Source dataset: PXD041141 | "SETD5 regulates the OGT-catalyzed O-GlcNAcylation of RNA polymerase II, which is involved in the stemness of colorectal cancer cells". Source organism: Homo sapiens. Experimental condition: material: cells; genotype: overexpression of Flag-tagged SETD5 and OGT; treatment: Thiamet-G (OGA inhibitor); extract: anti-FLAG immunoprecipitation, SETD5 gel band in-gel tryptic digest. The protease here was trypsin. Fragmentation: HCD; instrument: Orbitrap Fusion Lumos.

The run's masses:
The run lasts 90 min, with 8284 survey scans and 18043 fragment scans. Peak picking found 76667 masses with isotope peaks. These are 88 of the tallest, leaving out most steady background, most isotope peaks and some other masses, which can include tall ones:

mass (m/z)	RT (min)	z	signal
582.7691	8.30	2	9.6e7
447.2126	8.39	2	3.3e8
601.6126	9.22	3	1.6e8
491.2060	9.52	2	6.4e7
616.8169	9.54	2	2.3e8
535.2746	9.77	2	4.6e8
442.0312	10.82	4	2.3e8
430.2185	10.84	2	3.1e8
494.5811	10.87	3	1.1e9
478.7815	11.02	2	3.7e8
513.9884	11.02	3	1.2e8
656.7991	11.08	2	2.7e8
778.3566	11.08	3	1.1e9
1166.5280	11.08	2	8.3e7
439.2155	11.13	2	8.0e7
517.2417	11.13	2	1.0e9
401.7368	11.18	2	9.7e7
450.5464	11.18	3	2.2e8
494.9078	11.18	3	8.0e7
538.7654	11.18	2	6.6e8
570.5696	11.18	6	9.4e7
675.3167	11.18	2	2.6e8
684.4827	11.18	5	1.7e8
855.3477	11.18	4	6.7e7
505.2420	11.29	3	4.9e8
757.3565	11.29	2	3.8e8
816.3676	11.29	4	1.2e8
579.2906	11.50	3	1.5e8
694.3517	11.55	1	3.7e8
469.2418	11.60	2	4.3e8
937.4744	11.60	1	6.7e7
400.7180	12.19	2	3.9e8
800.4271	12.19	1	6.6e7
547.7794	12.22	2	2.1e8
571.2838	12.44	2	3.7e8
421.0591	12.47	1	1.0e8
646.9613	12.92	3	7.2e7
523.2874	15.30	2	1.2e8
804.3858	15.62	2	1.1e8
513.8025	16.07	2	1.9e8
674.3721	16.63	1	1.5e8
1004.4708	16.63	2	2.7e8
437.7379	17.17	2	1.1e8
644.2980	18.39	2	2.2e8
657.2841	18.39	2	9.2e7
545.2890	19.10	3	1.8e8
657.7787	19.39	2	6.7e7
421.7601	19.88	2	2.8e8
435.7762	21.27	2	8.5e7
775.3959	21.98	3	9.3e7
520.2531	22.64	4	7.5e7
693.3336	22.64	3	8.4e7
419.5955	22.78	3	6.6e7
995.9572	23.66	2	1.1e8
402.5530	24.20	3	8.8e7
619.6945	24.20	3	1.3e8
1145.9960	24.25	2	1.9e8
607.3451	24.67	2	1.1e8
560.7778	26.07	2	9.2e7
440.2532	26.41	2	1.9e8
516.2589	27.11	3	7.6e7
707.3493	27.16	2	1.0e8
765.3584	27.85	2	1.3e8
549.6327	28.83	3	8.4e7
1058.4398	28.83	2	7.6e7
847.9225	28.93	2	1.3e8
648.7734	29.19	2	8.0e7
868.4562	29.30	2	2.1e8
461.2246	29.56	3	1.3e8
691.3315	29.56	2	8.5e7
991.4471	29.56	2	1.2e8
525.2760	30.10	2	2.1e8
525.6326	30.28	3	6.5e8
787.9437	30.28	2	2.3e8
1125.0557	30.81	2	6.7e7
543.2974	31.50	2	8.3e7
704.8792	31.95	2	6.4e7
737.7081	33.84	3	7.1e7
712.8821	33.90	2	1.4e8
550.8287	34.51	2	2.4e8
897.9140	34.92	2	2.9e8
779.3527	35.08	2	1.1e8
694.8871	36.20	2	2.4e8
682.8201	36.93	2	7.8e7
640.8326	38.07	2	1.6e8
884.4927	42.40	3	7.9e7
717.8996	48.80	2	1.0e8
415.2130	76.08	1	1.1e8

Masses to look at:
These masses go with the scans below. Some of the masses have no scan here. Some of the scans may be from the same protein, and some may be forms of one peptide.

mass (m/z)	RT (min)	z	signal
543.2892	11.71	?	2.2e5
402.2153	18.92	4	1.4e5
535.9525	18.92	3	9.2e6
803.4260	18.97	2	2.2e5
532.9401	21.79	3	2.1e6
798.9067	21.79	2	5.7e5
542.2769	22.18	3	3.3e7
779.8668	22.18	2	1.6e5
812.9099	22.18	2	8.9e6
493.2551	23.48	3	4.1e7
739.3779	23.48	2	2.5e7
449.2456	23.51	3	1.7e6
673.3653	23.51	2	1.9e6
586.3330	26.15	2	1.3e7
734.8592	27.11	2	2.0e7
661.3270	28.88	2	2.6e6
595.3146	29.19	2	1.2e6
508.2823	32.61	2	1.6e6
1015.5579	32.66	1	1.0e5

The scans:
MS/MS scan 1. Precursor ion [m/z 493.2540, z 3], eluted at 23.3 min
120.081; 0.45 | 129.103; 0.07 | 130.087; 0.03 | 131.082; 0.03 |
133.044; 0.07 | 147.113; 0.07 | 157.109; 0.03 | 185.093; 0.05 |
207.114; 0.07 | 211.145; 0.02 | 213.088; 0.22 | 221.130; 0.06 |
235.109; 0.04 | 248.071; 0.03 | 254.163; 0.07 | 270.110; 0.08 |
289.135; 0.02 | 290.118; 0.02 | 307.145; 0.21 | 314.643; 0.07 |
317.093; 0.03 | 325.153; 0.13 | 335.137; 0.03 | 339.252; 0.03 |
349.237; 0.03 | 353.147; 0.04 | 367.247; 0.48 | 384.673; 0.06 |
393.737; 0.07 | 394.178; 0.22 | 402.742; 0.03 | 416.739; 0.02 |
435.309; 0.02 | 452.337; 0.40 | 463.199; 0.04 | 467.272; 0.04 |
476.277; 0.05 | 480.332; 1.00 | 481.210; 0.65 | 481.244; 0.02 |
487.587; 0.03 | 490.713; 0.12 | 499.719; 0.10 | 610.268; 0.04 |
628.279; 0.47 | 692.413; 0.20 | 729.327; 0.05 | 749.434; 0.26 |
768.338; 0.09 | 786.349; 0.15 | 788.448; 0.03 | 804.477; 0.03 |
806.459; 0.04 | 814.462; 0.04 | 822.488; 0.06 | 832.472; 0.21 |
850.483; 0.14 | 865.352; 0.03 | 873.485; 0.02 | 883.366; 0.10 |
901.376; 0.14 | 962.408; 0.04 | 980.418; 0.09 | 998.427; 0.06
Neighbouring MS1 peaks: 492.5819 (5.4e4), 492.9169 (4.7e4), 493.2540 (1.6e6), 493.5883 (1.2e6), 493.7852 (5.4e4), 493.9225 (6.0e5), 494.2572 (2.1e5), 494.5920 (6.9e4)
Plausible peptides:
1. RPLLPDGTFSSC(cam)K 99%
Annotation: 147.11 y1, 307.15 y2, 394.18 y3, 481.21 y4, 628.28 y5, 314.64 y5++, 729.33 y6, 786.35 y7, 901.38 y8, 998.43 y9, 499.72 y9++, 254.16 b2, 367.25 b3, 480.33 b4, 692.41 b6, 749.43 b7, 850.48 b8, 129.10 y1-H2O, 130.09 y1-NH3, 289.14 y2-H2O, 290.12 y2-NH3, 463.20 y4-H2O, 610.27 y5-H2O, 768.34 y7-H2O, 384.67 y7-H2O++, 883.37 y8-H2O, 980.42 y9-H2O, 490.71 y9-H2O++, 349.24 b3-H2O, 832.47 b8-H2O, 416.74 b8-H2O++, 339.25 a3, 452.34 a4, 822.49 a8, 185.09 int. PD-CO, 207.11 int. FS-CO, 211.15 int. PL, 213.09 int. PD, 235.11 int. FS, 248.07 int. SC(cam), 270.11 int. PDG, 120.08 F immonium, 133.04 C(cam) immonium

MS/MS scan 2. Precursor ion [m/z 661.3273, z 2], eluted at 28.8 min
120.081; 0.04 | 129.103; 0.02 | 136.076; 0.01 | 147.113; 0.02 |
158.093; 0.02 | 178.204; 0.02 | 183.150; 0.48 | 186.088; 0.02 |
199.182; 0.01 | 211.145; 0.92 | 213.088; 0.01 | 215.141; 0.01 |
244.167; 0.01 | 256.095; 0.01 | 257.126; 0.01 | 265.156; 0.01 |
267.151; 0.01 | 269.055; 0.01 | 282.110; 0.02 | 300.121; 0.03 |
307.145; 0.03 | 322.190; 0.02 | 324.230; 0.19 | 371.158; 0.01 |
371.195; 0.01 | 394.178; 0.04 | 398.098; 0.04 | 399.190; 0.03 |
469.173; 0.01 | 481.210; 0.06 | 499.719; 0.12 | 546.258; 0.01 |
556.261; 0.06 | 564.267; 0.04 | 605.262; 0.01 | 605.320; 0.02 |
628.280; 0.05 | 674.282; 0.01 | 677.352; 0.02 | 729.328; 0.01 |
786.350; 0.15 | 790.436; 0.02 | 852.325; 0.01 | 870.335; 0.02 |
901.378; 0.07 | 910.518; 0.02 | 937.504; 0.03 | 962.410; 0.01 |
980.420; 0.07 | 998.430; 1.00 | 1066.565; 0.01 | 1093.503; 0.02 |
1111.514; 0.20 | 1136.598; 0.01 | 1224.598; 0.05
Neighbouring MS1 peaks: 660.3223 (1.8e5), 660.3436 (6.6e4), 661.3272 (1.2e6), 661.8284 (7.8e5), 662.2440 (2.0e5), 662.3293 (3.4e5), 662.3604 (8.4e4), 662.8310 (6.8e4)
Against scan 1, this peptide measures about 156.10 Da lighter. Shared peaks include that scan's y3, y4, y5, y6, y7, y8, y9 and y9++. Moved by the same mass: scan 1's b3 to 211.15 (b2 here), b4 to 324.23 (b3 here).
Plausible peptides:
1. PLLPDGTFSSC(cam)K 99%
Annotation: 147.11 y1, 307.15 y2, 394.18 y3, 481.21 y4, 628.28 y5, 729.33 y6, 786.35 y7, 901.38 y8, 998.43 y9, 499.72 y9++, 1111.51 y10, 556.26 y10++, 1224.60 y11, 211.15 b2, 324.23 b3, 129.10 y1-H2O, 980.42 y9-H2O, 1093.50 y10-H2O, 183.15 a2, 213.09 int. PD, 371.16 int. PDGT, 605.26 int. PDGTFS, 120.08 F immonium

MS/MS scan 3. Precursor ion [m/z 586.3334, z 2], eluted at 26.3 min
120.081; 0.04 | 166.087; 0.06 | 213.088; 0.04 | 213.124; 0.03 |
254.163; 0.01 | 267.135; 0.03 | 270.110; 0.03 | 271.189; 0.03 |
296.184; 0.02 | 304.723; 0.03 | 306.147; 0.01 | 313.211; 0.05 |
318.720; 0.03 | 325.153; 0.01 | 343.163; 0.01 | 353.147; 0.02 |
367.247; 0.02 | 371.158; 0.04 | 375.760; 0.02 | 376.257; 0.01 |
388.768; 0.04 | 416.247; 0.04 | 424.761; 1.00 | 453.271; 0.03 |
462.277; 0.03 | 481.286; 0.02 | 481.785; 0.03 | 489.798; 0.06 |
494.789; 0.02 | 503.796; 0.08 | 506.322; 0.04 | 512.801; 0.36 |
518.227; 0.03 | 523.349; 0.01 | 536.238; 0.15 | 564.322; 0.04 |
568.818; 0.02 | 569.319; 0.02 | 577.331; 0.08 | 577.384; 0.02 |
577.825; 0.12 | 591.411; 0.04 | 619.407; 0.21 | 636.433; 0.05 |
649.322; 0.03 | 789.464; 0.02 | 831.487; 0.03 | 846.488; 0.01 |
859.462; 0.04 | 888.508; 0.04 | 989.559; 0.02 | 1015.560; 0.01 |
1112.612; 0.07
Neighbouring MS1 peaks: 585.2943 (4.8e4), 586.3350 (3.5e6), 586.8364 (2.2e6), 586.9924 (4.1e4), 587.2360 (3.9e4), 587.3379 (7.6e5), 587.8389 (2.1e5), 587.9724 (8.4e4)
Plausible peptides:
1. RRPLLPDGTF 99%
Annotation: 166.09 y1, 267.14 y2, 536.24 y5, 649.32 y6, 859.46 y8, 1015.56 y9, 313.21 b2, 523.35 b4, 636.43 b5, 318.72 b5++, 367.25 b6++, 424.76 b7++, 453.27 b8++, 503.80 b9++, 306.15 y3-H2O, 518.23 y5-H2O, 296.18 b2-NH3, 506.32 b4-NH3, 619.41 b5-NH3, 831.49 b7-NH3, 416.25 b7-NH3++, 888.51 b8-NH3, 989.56 b9-NH3, 494.79 b9-H2O++, 577.33 p-H2O++, 577.83 p-NH3++, 213.09 int. PD, 254.16 int. RP, 270.11 int. PDG, 371.16 int. PDGT, 120.08 F immonium

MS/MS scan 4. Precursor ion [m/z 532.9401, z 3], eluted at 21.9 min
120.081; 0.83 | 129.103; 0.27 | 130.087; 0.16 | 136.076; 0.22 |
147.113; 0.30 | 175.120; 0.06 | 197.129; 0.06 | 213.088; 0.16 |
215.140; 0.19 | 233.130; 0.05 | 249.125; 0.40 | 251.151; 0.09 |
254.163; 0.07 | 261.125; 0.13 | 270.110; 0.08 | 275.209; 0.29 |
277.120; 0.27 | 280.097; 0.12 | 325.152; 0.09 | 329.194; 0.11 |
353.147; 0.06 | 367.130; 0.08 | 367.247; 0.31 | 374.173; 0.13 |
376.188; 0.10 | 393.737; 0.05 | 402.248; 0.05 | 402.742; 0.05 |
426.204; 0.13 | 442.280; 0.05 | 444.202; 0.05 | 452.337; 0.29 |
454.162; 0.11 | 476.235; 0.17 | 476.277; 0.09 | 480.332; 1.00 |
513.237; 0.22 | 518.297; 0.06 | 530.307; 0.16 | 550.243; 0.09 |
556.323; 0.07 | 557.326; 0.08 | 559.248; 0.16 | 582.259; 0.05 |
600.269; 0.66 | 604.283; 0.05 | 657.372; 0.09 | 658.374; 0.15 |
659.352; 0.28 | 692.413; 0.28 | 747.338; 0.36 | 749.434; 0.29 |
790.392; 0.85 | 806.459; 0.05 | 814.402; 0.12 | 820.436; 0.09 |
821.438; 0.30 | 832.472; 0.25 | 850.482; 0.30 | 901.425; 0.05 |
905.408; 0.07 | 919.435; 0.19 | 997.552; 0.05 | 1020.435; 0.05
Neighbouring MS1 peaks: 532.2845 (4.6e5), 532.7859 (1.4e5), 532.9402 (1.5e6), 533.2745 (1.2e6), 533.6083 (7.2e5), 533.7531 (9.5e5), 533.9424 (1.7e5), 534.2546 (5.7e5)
Relative to scan 1, the neutral mass is about 119.06 Da heavier. Shared peaks include that scan's b2, b3, b4, b6, b7, b8 and y1. Shifted by that mass, divided by the ion's charge: scan 1's y2 to 426.20 (y3 here), y3 to 513.24 (y4 here), y4 to 600.27 (y5 here), y5 to 747.34 (y6 here), y5++ to 374.17 (y6++ here).
Plausible peptides:
1. RPLLPDGTFSSC(triox)KK 90%
Annotation: 147.11 y1, 275.21 y2, 426.20 y3, 513.24 y4, 600.27 y5, 747.34 y6, 374.17 y6++, 905.41 y8, 1020.44 y9, 559.25 y10++, 254.16 b2, 367.25 b3, 480.33 b4, 692.41 b6, 749.43 b7, 850.48 b8, 997.55 b9, 129.10 y1-H2O, 130.09 y1-NH3, 582.26 y5-H2O, 444.20 y8-H2O++, 550.24 y10-H2O++, 175.12 b3-H2O++, 832.47 b8-H2O, 452.34 a4, 213.09 int. PD, 249.13 int. TF, 270.11 int. PDG, 280.10 int. C(triox)K, 367.13 int. SC(triox)K, 454.16 int. SSC(triox)K, 120.08 F immonium

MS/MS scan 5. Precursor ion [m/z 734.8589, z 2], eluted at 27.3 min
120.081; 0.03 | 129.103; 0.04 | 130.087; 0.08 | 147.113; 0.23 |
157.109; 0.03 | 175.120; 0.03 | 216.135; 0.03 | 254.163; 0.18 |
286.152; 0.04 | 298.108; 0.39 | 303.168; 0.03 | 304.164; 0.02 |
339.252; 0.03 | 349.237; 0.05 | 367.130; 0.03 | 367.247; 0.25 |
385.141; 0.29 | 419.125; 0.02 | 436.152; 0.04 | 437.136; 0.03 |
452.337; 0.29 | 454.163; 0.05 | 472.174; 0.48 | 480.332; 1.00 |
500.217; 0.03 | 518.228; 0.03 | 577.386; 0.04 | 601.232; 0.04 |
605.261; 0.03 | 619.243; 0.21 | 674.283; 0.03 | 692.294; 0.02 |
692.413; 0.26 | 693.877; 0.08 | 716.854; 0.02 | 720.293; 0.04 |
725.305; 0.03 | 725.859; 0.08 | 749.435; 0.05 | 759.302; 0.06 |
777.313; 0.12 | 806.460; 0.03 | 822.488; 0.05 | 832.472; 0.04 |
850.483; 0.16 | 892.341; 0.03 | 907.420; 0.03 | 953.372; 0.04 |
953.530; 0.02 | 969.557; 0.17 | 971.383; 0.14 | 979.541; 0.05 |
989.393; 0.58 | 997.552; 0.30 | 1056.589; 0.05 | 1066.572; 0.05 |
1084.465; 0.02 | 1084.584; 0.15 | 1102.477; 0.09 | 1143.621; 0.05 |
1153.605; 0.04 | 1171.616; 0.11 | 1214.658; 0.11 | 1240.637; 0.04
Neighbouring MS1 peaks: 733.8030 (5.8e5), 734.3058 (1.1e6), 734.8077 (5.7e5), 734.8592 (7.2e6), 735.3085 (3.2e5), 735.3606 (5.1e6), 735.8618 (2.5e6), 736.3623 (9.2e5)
Relative to scan 1, the neutral mass is about 9.04 Da lighter. Recurring here: that scan's b2, b3, b4, b6, b7, b8 and y1. Moved by the same mass: that scan's y2 to 298.11, y3 to 385.14, y4 to 472.17, y5 to 619.24, y6 to 720.29.
Plausible peptides:
1. RPLLPDGTFSSC(triox)K 90%
Annotation: 147.11 y1, 298.11 y2, 385.14 y3, 472.17 y4, 619.24 y5, 720.29 y6, 777.31 y7, 892.34 y8, 989.39 y9, 1102.48 y10, 254.16 b2, 367.25 b3, 480.33 b4, 577.39 b5, 692.41 b6, 749.44 b7, 850.48 b8, 997.55 b9, 1084.58 b10, 1171.62 b11, 129.10 y1-H2O, 130.09 y1-NH3, 367.13 y3-H2O, 454.16 y4-H2O, 601.23 y5-H2O, 759.30 y7-H2O, 971.38 y9-H2O, 1084.47 y10-H2O, 349.24 b3-H2O, 832.47 b8-H2O, 979.54 b9-H2O, 1066.57 b10-H2O, 1153.61 b11-H2O, 339.25 a3, 452.34 a4, 822.49 a8, 969.56 a9, 1056.59 a10, 1143.62 a11, 725.86 p-H2O++, 518.23 int. PDGTF, 605.26 int. PDGTFS, 120.08 F immonium

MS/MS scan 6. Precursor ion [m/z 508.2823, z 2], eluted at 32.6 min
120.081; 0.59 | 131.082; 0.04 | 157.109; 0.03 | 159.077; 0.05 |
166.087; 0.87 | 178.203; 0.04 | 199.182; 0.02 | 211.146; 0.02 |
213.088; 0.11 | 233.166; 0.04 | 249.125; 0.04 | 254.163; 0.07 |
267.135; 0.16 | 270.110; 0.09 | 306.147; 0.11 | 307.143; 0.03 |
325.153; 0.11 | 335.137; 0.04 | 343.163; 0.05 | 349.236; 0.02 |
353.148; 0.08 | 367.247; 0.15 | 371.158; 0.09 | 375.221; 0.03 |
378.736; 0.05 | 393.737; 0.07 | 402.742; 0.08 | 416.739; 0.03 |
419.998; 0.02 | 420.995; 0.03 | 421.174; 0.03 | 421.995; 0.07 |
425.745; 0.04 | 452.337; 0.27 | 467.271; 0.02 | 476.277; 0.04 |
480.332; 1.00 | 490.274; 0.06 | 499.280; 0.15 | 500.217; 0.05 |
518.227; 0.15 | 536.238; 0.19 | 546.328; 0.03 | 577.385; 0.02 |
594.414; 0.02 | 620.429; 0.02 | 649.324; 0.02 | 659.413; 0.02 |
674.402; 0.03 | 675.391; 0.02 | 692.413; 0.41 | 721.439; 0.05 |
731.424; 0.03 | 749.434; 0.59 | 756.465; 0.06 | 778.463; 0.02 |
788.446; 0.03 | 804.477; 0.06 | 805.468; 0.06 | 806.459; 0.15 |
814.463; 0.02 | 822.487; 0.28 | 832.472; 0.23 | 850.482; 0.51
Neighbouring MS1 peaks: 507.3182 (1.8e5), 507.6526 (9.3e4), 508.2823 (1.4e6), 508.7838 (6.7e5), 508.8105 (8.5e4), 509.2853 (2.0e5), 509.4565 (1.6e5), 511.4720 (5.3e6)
Relative to scan 3, this peptide measures about 156.10 Da lighter. Shared peaks include that scan's y1, y2, y5 and y6. Moved by the same mass, divided by the ion's charge: that scan's b4 to 367.25 (b3 here), b5 to 480.33 (b4 here), b8++ to 375.22 (b7++ here), b9++ to 425.75 (b8++ here).
Plausible peptides:
1. RPLLPDGTF 99%
Annotation: 166.09 y1, 267.14 y2, 536.24 y5, 649.32 y6, 254.16 b2, 367.25 b3, 480.33 b4, 577.39 b5, 692.41 b6, 749.43 b7, 375.22 b7++, 850.48 b8, 425.75 b8++, 249.13 y2-H2O, 306.15 y3-H2O, 421.17 y4-H2O, 518.23 y5-H2O, 349.24 b3-H2O, 674.40 b6-H2O, 675.39 b6-NH3, 731.42 b7-H2O, 832.47 b8-H2O, 416.74 b8-H2O++, 452.34 a4, 721.44 a7, 822.49 a8, 499.28 p-H2O++, 131.08 int. GT-CO, 159.08 int. GT, 211.15 int. PL, 213.09 int. PD, 270.11 int. PDG, 371.16 int. PDGT, 120.08 F immonium

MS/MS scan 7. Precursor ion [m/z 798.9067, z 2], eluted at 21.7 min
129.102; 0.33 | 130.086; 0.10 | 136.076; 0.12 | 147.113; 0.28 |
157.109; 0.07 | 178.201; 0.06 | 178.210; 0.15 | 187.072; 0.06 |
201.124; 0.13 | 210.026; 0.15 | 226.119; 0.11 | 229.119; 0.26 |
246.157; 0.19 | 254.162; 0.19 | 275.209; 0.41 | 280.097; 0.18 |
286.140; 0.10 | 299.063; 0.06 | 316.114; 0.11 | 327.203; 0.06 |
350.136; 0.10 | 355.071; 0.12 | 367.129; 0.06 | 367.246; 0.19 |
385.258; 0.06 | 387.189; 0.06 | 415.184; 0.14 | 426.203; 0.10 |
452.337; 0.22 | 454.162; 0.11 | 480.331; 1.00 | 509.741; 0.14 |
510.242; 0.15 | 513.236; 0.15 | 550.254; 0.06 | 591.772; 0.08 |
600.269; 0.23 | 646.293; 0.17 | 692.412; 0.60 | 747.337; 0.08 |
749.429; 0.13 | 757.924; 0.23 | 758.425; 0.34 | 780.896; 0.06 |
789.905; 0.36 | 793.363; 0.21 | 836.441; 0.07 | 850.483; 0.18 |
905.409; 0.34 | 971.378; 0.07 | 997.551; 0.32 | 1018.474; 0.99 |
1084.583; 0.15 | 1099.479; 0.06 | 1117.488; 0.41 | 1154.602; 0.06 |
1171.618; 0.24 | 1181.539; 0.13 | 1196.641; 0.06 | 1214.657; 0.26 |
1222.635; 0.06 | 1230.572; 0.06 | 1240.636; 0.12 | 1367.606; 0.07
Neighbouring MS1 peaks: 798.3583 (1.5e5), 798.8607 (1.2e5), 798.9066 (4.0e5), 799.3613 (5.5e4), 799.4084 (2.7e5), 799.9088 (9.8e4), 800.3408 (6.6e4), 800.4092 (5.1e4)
Same neutral mass as scan 4, in a different charge state and at about the same time. Recurring here: that scan's b9, y1, y2, y3, y4, y5, y6 and y8.
Plausible peptides:
1. RPLLPDGTFSSC(triox)KK 90%
Annotation: 147.11 y1, 275.21 y2, 426.20 y3, 513.24 y4, 600.27 y5, 747.34 y6, 905.41 y8, 1117.49 y10, 1230.57 y11, 254.16 b2, 367.25 b3, 480.33 b4, 692.41 b6, 749.43 b7, 850.48 b8, 997.55 b9, 1084.58 b10, 1171.62 b11, 129.10 y1-H2O, 130.09 y1-NH3, 1099.48 y10-H2O, 452.34 a4, 789.91 p-H2O++, 280.10 int. C(triox)K, 367.13 int. SC(triox)K, 454.16 int. SSC(triox)K

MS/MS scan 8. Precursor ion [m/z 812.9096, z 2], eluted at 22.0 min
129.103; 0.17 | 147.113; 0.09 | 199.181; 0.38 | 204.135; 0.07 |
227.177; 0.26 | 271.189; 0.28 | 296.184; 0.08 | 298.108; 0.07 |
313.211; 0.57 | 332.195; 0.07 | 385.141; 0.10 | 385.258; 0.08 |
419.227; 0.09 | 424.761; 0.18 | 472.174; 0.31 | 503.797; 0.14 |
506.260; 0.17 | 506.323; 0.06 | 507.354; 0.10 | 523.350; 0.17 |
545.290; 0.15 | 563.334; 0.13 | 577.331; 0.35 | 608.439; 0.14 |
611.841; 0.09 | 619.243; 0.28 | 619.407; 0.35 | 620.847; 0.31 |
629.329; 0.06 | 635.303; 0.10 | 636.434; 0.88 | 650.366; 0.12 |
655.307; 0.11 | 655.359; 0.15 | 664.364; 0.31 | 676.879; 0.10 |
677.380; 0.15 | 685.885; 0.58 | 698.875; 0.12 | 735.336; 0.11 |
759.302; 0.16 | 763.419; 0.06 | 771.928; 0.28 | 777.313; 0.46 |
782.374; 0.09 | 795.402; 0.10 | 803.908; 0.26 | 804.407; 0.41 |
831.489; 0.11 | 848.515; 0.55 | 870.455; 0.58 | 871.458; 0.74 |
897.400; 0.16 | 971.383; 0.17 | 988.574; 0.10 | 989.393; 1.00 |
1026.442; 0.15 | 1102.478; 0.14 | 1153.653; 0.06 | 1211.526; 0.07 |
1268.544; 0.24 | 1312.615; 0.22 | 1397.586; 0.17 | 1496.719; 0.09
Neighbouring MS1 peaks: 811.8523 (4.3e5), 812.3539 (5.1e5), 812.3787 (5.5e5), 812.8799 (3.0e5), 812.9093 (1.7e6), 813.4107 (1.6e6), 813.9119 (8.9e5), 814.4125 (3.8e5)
Against scan 5, this peptide measures about 156.10 Da heavier. Recurring here: scan 5's y1, y2, y3, y4, y5, y7, y9 and y10. Shifted by that mass: that scan's b3 to 523.35 (b4 here), b4 to 636.43 (b5 here), b6 to 848.52 (b7 here), b9 to 1153.65 (b10 here).
Plausible peptides:
1. RRPLLPDGTFSSC(triox)K 90%
Annotation: 147.11 y1, 298.11 y2, 385.14 y3, 472.17 y4, 619.24 y5, 777.31 y7, 989.39 y9, 1102.48 y10, 1312.62 y12, 313.21 b2, 523.35 b4, 636.43 b5, 848.52 b7, 424.76 b7++, 503.80 b9++, 1153.65 b10, 577.33 b10++, 620.85 b11++, 664.36 b12++, 129.10 y1-H2O, 759.30 y7-H2O, 971.38 y9-H2O, 296.18 b2-NH3, 506.32 b4-NH3, 619.41 b5-NH3, 831.49 b7-NH3, 988.57 b9-H2O, 611.84 b11-H2O++, 655.36 b12-H2O++, 608.44 a5, 803.91 p-H2O++, 804.41 p-NH3++, 199.18 int. LL-CO, 227.18 int. LL

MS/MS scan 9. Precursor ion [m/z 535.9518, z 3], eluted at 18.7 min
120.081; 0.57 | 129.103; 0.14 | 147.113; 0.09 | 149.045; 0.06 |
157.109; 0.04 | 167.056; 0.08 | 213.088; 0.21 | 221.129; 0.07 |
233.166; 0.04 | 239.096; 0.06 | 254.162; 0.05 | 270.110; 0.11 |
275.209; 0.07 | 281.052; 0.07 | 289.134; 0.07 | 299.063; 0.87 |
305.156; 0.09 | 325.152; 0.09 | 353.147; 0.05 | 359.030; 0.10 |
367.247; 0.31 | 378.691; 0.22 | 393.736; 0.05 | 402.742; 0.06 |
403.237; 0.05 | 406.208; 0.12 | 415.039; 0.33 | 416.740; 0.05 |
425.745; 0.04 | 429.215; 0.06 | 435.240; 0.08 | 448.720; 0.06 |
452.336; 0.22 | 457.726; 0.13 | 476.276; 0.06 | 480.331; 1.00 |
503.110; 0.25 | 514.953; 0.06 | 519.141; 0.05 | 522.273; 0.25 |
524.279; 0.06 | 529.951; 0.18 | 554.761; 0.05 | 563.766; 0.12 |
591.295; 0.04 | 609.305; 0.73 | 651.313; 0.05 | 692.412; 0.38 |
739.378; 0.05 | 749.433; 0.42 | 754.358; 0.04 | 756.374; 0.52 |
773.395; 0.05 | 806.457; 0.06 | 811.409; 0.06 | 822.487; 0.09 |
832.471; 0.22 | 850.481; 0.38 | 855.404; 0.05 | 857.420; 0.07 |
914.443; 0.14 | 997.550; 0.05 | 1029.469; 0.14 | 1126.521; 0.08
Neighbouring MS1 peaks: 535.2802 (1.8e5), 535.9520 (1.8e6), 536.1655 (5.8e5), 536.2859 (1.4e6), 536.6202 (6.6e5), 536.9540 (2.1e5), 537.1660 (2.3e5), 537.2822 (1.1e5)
Relative to scan 7, the neutral mass is about 9.03 Da heavier. Recurring here: that scan's b3, b4, b6, b7, b8, b9, y1 and y2. Shifted by that mass: scan 7's y3 to 435.24, y4 to 522.27, y5 to 609.31, y6 to 756.37, y8 to 914.44.
Plausible peptides:
1. RPLLPDGTFSSC(cam)KK 99%
Annotation: 147.11 y1, 275.21 y2, 435.24 y3, 522.27 y4, 609.31 y5, 305.16 y5++, 756.37 y6, 378.69 y6++, 857.42 y7, 429.22 y7++, 914.44 y8, 457.73 y8++, 1029.47 y9, 1126.52 y10, 563.77 y10++, 254.16 b2, 367.25 b3, 480.33 b4, 692.41 b6, 749.43 b7, 850.48 b8, 425.75 b8++, 997.55 b9, 129.10 y1-H2O, 591.30 y5-H2O, 448.72 y8-H2O++, 554.76 y10-H2O++, 832.47 b8-H2O, 416.74 b8-H2O++, 452.34 a4, 822.49 a8, 529.95 p-H2O+++, 213.09 int. PD, 270.11 int. PDG, 289.13 int. C(cam)K, 120.08 F immonium

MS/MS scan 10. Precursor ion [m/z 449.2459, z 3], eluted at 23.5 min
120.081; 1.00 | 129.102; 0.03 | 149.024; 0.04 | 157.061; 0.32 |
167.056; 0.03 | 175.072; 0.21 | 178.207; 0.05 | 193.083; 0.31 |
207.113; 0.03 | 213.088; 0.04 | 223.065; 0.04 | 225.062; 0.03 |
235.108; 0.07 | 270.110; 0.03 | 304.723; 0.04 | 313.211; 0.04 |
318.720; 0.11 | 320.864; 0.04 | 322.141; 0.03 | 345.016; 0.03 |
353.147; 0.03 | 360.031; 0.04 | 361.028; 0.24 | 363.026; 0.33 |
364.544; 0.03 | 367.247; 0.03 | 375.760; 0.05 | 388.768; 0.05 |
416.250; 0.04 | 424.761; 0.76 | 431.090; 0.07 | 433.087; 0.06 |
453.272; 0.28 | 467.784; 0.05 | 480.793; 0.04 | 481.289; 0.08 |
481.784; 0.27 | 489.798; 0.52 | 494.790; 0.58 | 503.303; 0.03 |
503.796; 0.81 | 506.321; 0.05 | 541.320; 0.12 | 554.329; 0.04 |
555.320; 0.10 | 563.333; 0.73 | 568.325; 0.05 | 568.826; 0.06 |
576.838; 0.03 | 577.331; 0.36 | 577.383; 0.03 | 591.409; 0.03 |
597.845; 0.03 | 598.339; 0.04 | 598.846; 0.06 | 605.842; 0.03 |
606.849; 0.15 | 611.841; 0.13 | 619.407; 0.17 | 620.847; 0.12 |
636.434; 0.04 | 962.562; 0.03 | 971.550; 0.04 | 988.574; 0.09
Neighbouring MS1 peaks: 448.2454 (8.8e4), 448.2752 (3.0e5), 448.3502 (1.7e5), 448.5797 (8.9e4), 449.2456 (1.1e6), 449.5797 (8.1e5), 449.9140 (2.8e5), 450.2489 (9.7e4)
Relative to scan 3, the neutral mass is about 174.06 Da heavier. The peaks in common include that scan's b2, b5, b5++, b6++, b7++, b8++ and b9++.
Plausible peptides:
1. RRPLLPDGTFSS 99%
Annotation: 193.08 y2, 313.21 b2, 636.43 b5, 318.72 b5++, 367.25 b6++, 424.76 b7++, 453.27 b8++, 503.80 b9++, 577.33 b10++, 620.85 b11++, 175.07 y2-H2O, 322.14 y3-H2O, 506.32 b4-NH3, 619.41 b5-NH3, 416.25 b7-NH3++, 988.57 b9-H2O, 494.79 b9-H2O++, 568.33 b10-H2O++, 611.84 b11-H2O++, 207.11 int. FS-CO, 213.09 int. PD, 235.11 int. FS, 270.11 int. PDG, 120.08 F immonium, 568.83 b10-H2O++ isotope

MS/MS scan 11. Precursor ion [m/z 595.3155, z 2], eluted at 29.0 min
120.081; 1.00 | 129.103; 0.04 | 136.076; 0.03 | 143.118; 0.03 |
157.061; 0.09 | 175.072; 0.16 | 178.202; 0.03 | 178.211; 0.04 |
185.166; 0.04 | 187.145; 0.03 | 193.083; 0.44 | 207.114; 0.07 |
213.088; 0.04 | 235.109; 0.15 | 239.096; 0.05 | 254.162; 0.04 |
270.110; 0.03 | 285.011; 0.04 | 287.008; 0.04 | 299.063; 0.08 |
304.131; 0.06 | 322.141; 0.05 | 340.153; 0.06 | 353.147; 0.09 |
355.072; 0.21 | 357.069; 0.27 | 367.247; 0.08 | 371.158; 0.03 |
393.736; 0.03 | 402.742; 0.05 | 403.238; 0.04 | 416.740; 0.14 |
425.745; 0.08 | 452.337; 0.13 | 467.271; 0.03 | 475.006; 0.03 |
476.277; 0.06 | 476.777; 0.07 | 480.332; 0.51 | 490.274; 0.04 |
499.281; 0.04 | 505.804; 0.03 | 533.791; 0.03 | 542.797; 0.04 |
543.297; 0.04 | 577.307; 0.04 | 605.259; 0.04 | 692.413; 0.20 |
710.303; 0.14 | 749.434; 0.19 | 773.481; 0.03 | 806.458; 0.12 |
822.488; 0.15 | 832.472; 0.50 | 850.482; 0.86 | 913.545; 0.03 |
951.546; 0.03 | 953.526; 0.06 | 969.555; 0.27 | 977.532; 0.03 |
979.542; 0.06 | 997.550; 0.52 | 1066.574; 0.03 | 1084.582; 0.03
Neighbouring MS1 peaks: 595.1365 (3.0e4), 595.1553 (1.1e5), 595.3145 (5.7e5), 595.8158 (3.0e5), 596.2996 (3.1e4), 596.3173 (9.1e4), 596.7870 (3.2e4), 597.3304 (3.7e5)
Against scan 10, this peptide measures about 156.10 Da lighter. Shared peaks include scan 10's y2. Moved by the same mass, divided by the ion's charge: scan 10's b5 to 480.33 (b4 here), b9++ to 425.75 (b8++ here), b10++ to 499.28 (b9++ here), b11++ to 542.80 (b10++ here).
Plausible peptides:
1. RPLLPDGTFSS 99%
Annotation: 193.08 y2, 340.15 y3, 710.30 y7, 254.16 b2, 367.25 b3, 480.33 b4, 692.41 b6, 749.43 b7, 850.48 b8, 425.75 b8++, 997.55 b9, 499.28 b9++, 1084.58 b10, 542.80 b10++, 175.07 y2-H2O, 322.14 y3-H2O, 832.47 b8-H2O, 416.74 b8-H2O++, 979.54 b9-H2O, 490.27 b9-H2O++, 1066.57 b10-H2O, 533.79 b10-H2O++, 452.34 a4, 822.49 a8, 969.56 a9, 207.11 int. FS-CO, 213.09 int. PD, 235.11 int. FS, 270.11 int. PDG, 371.16 int. PDGT, 605.26 int. PDGTFS, 120.08 F immonium, 543.30 b10++ isotope

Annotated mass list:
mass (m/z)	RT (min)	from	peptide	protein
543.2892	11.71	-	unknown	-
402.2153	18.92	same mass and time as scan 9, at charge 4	RPLLPDGTFSSC(cam)KK	SETD5
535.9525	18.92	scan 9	RPLLPDGTFSSC(cam)KK	SETD5
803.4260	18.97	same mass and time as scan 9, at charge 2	RPLLPDGTFSSC(cam)KK	SETD5
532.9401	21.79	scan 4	RPLLPDGTFSSC(triox)KK	SETD5
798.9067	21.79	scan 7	RPLLPDGTFSSC(triox)KK	SETD5
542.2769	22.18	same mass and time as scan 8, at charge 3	RRPLLPDGTFSSC(triox)K	SETD5
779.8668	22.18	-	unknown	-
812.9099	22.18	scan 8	RRPLLPDGTFSSC(triox)K	SETD5
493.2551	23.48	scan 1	RPLLPDGTFSSC(cam)K	SETD5
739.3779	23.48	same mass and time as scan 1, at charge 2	RPLLPDGTFSSC(cam)K	SETD5
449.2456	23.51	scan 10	RRPLLPDGTFSS	SETD5
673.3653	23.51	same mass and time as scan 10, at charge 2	RRPLLPDGTFSS	SETD5
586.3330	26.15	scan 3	RRPLLPDGTF	SETD5
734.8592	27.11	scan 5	RPLLPDGTFSSC(triox)K	SETD5
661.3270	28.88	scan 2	PLLPDGTFSSC(cam)K	SETD5
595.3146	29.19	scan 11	RPLLPDGTFSS	SETD5
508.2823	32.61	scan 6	RPLLPDGTF	SETD5
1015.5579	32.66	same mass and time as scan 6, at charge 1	RPLLPDGTF	SETD5

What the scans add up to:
- Scans 1, 2, 3, 4, 5, 6, 7, 8, 9, 10 and 11: 8 peptides of Histone-lysine N-methyltransferase SETD5 (SETD5, Q9C0A6). These scans cover residues 768-782 of its 1442 residues.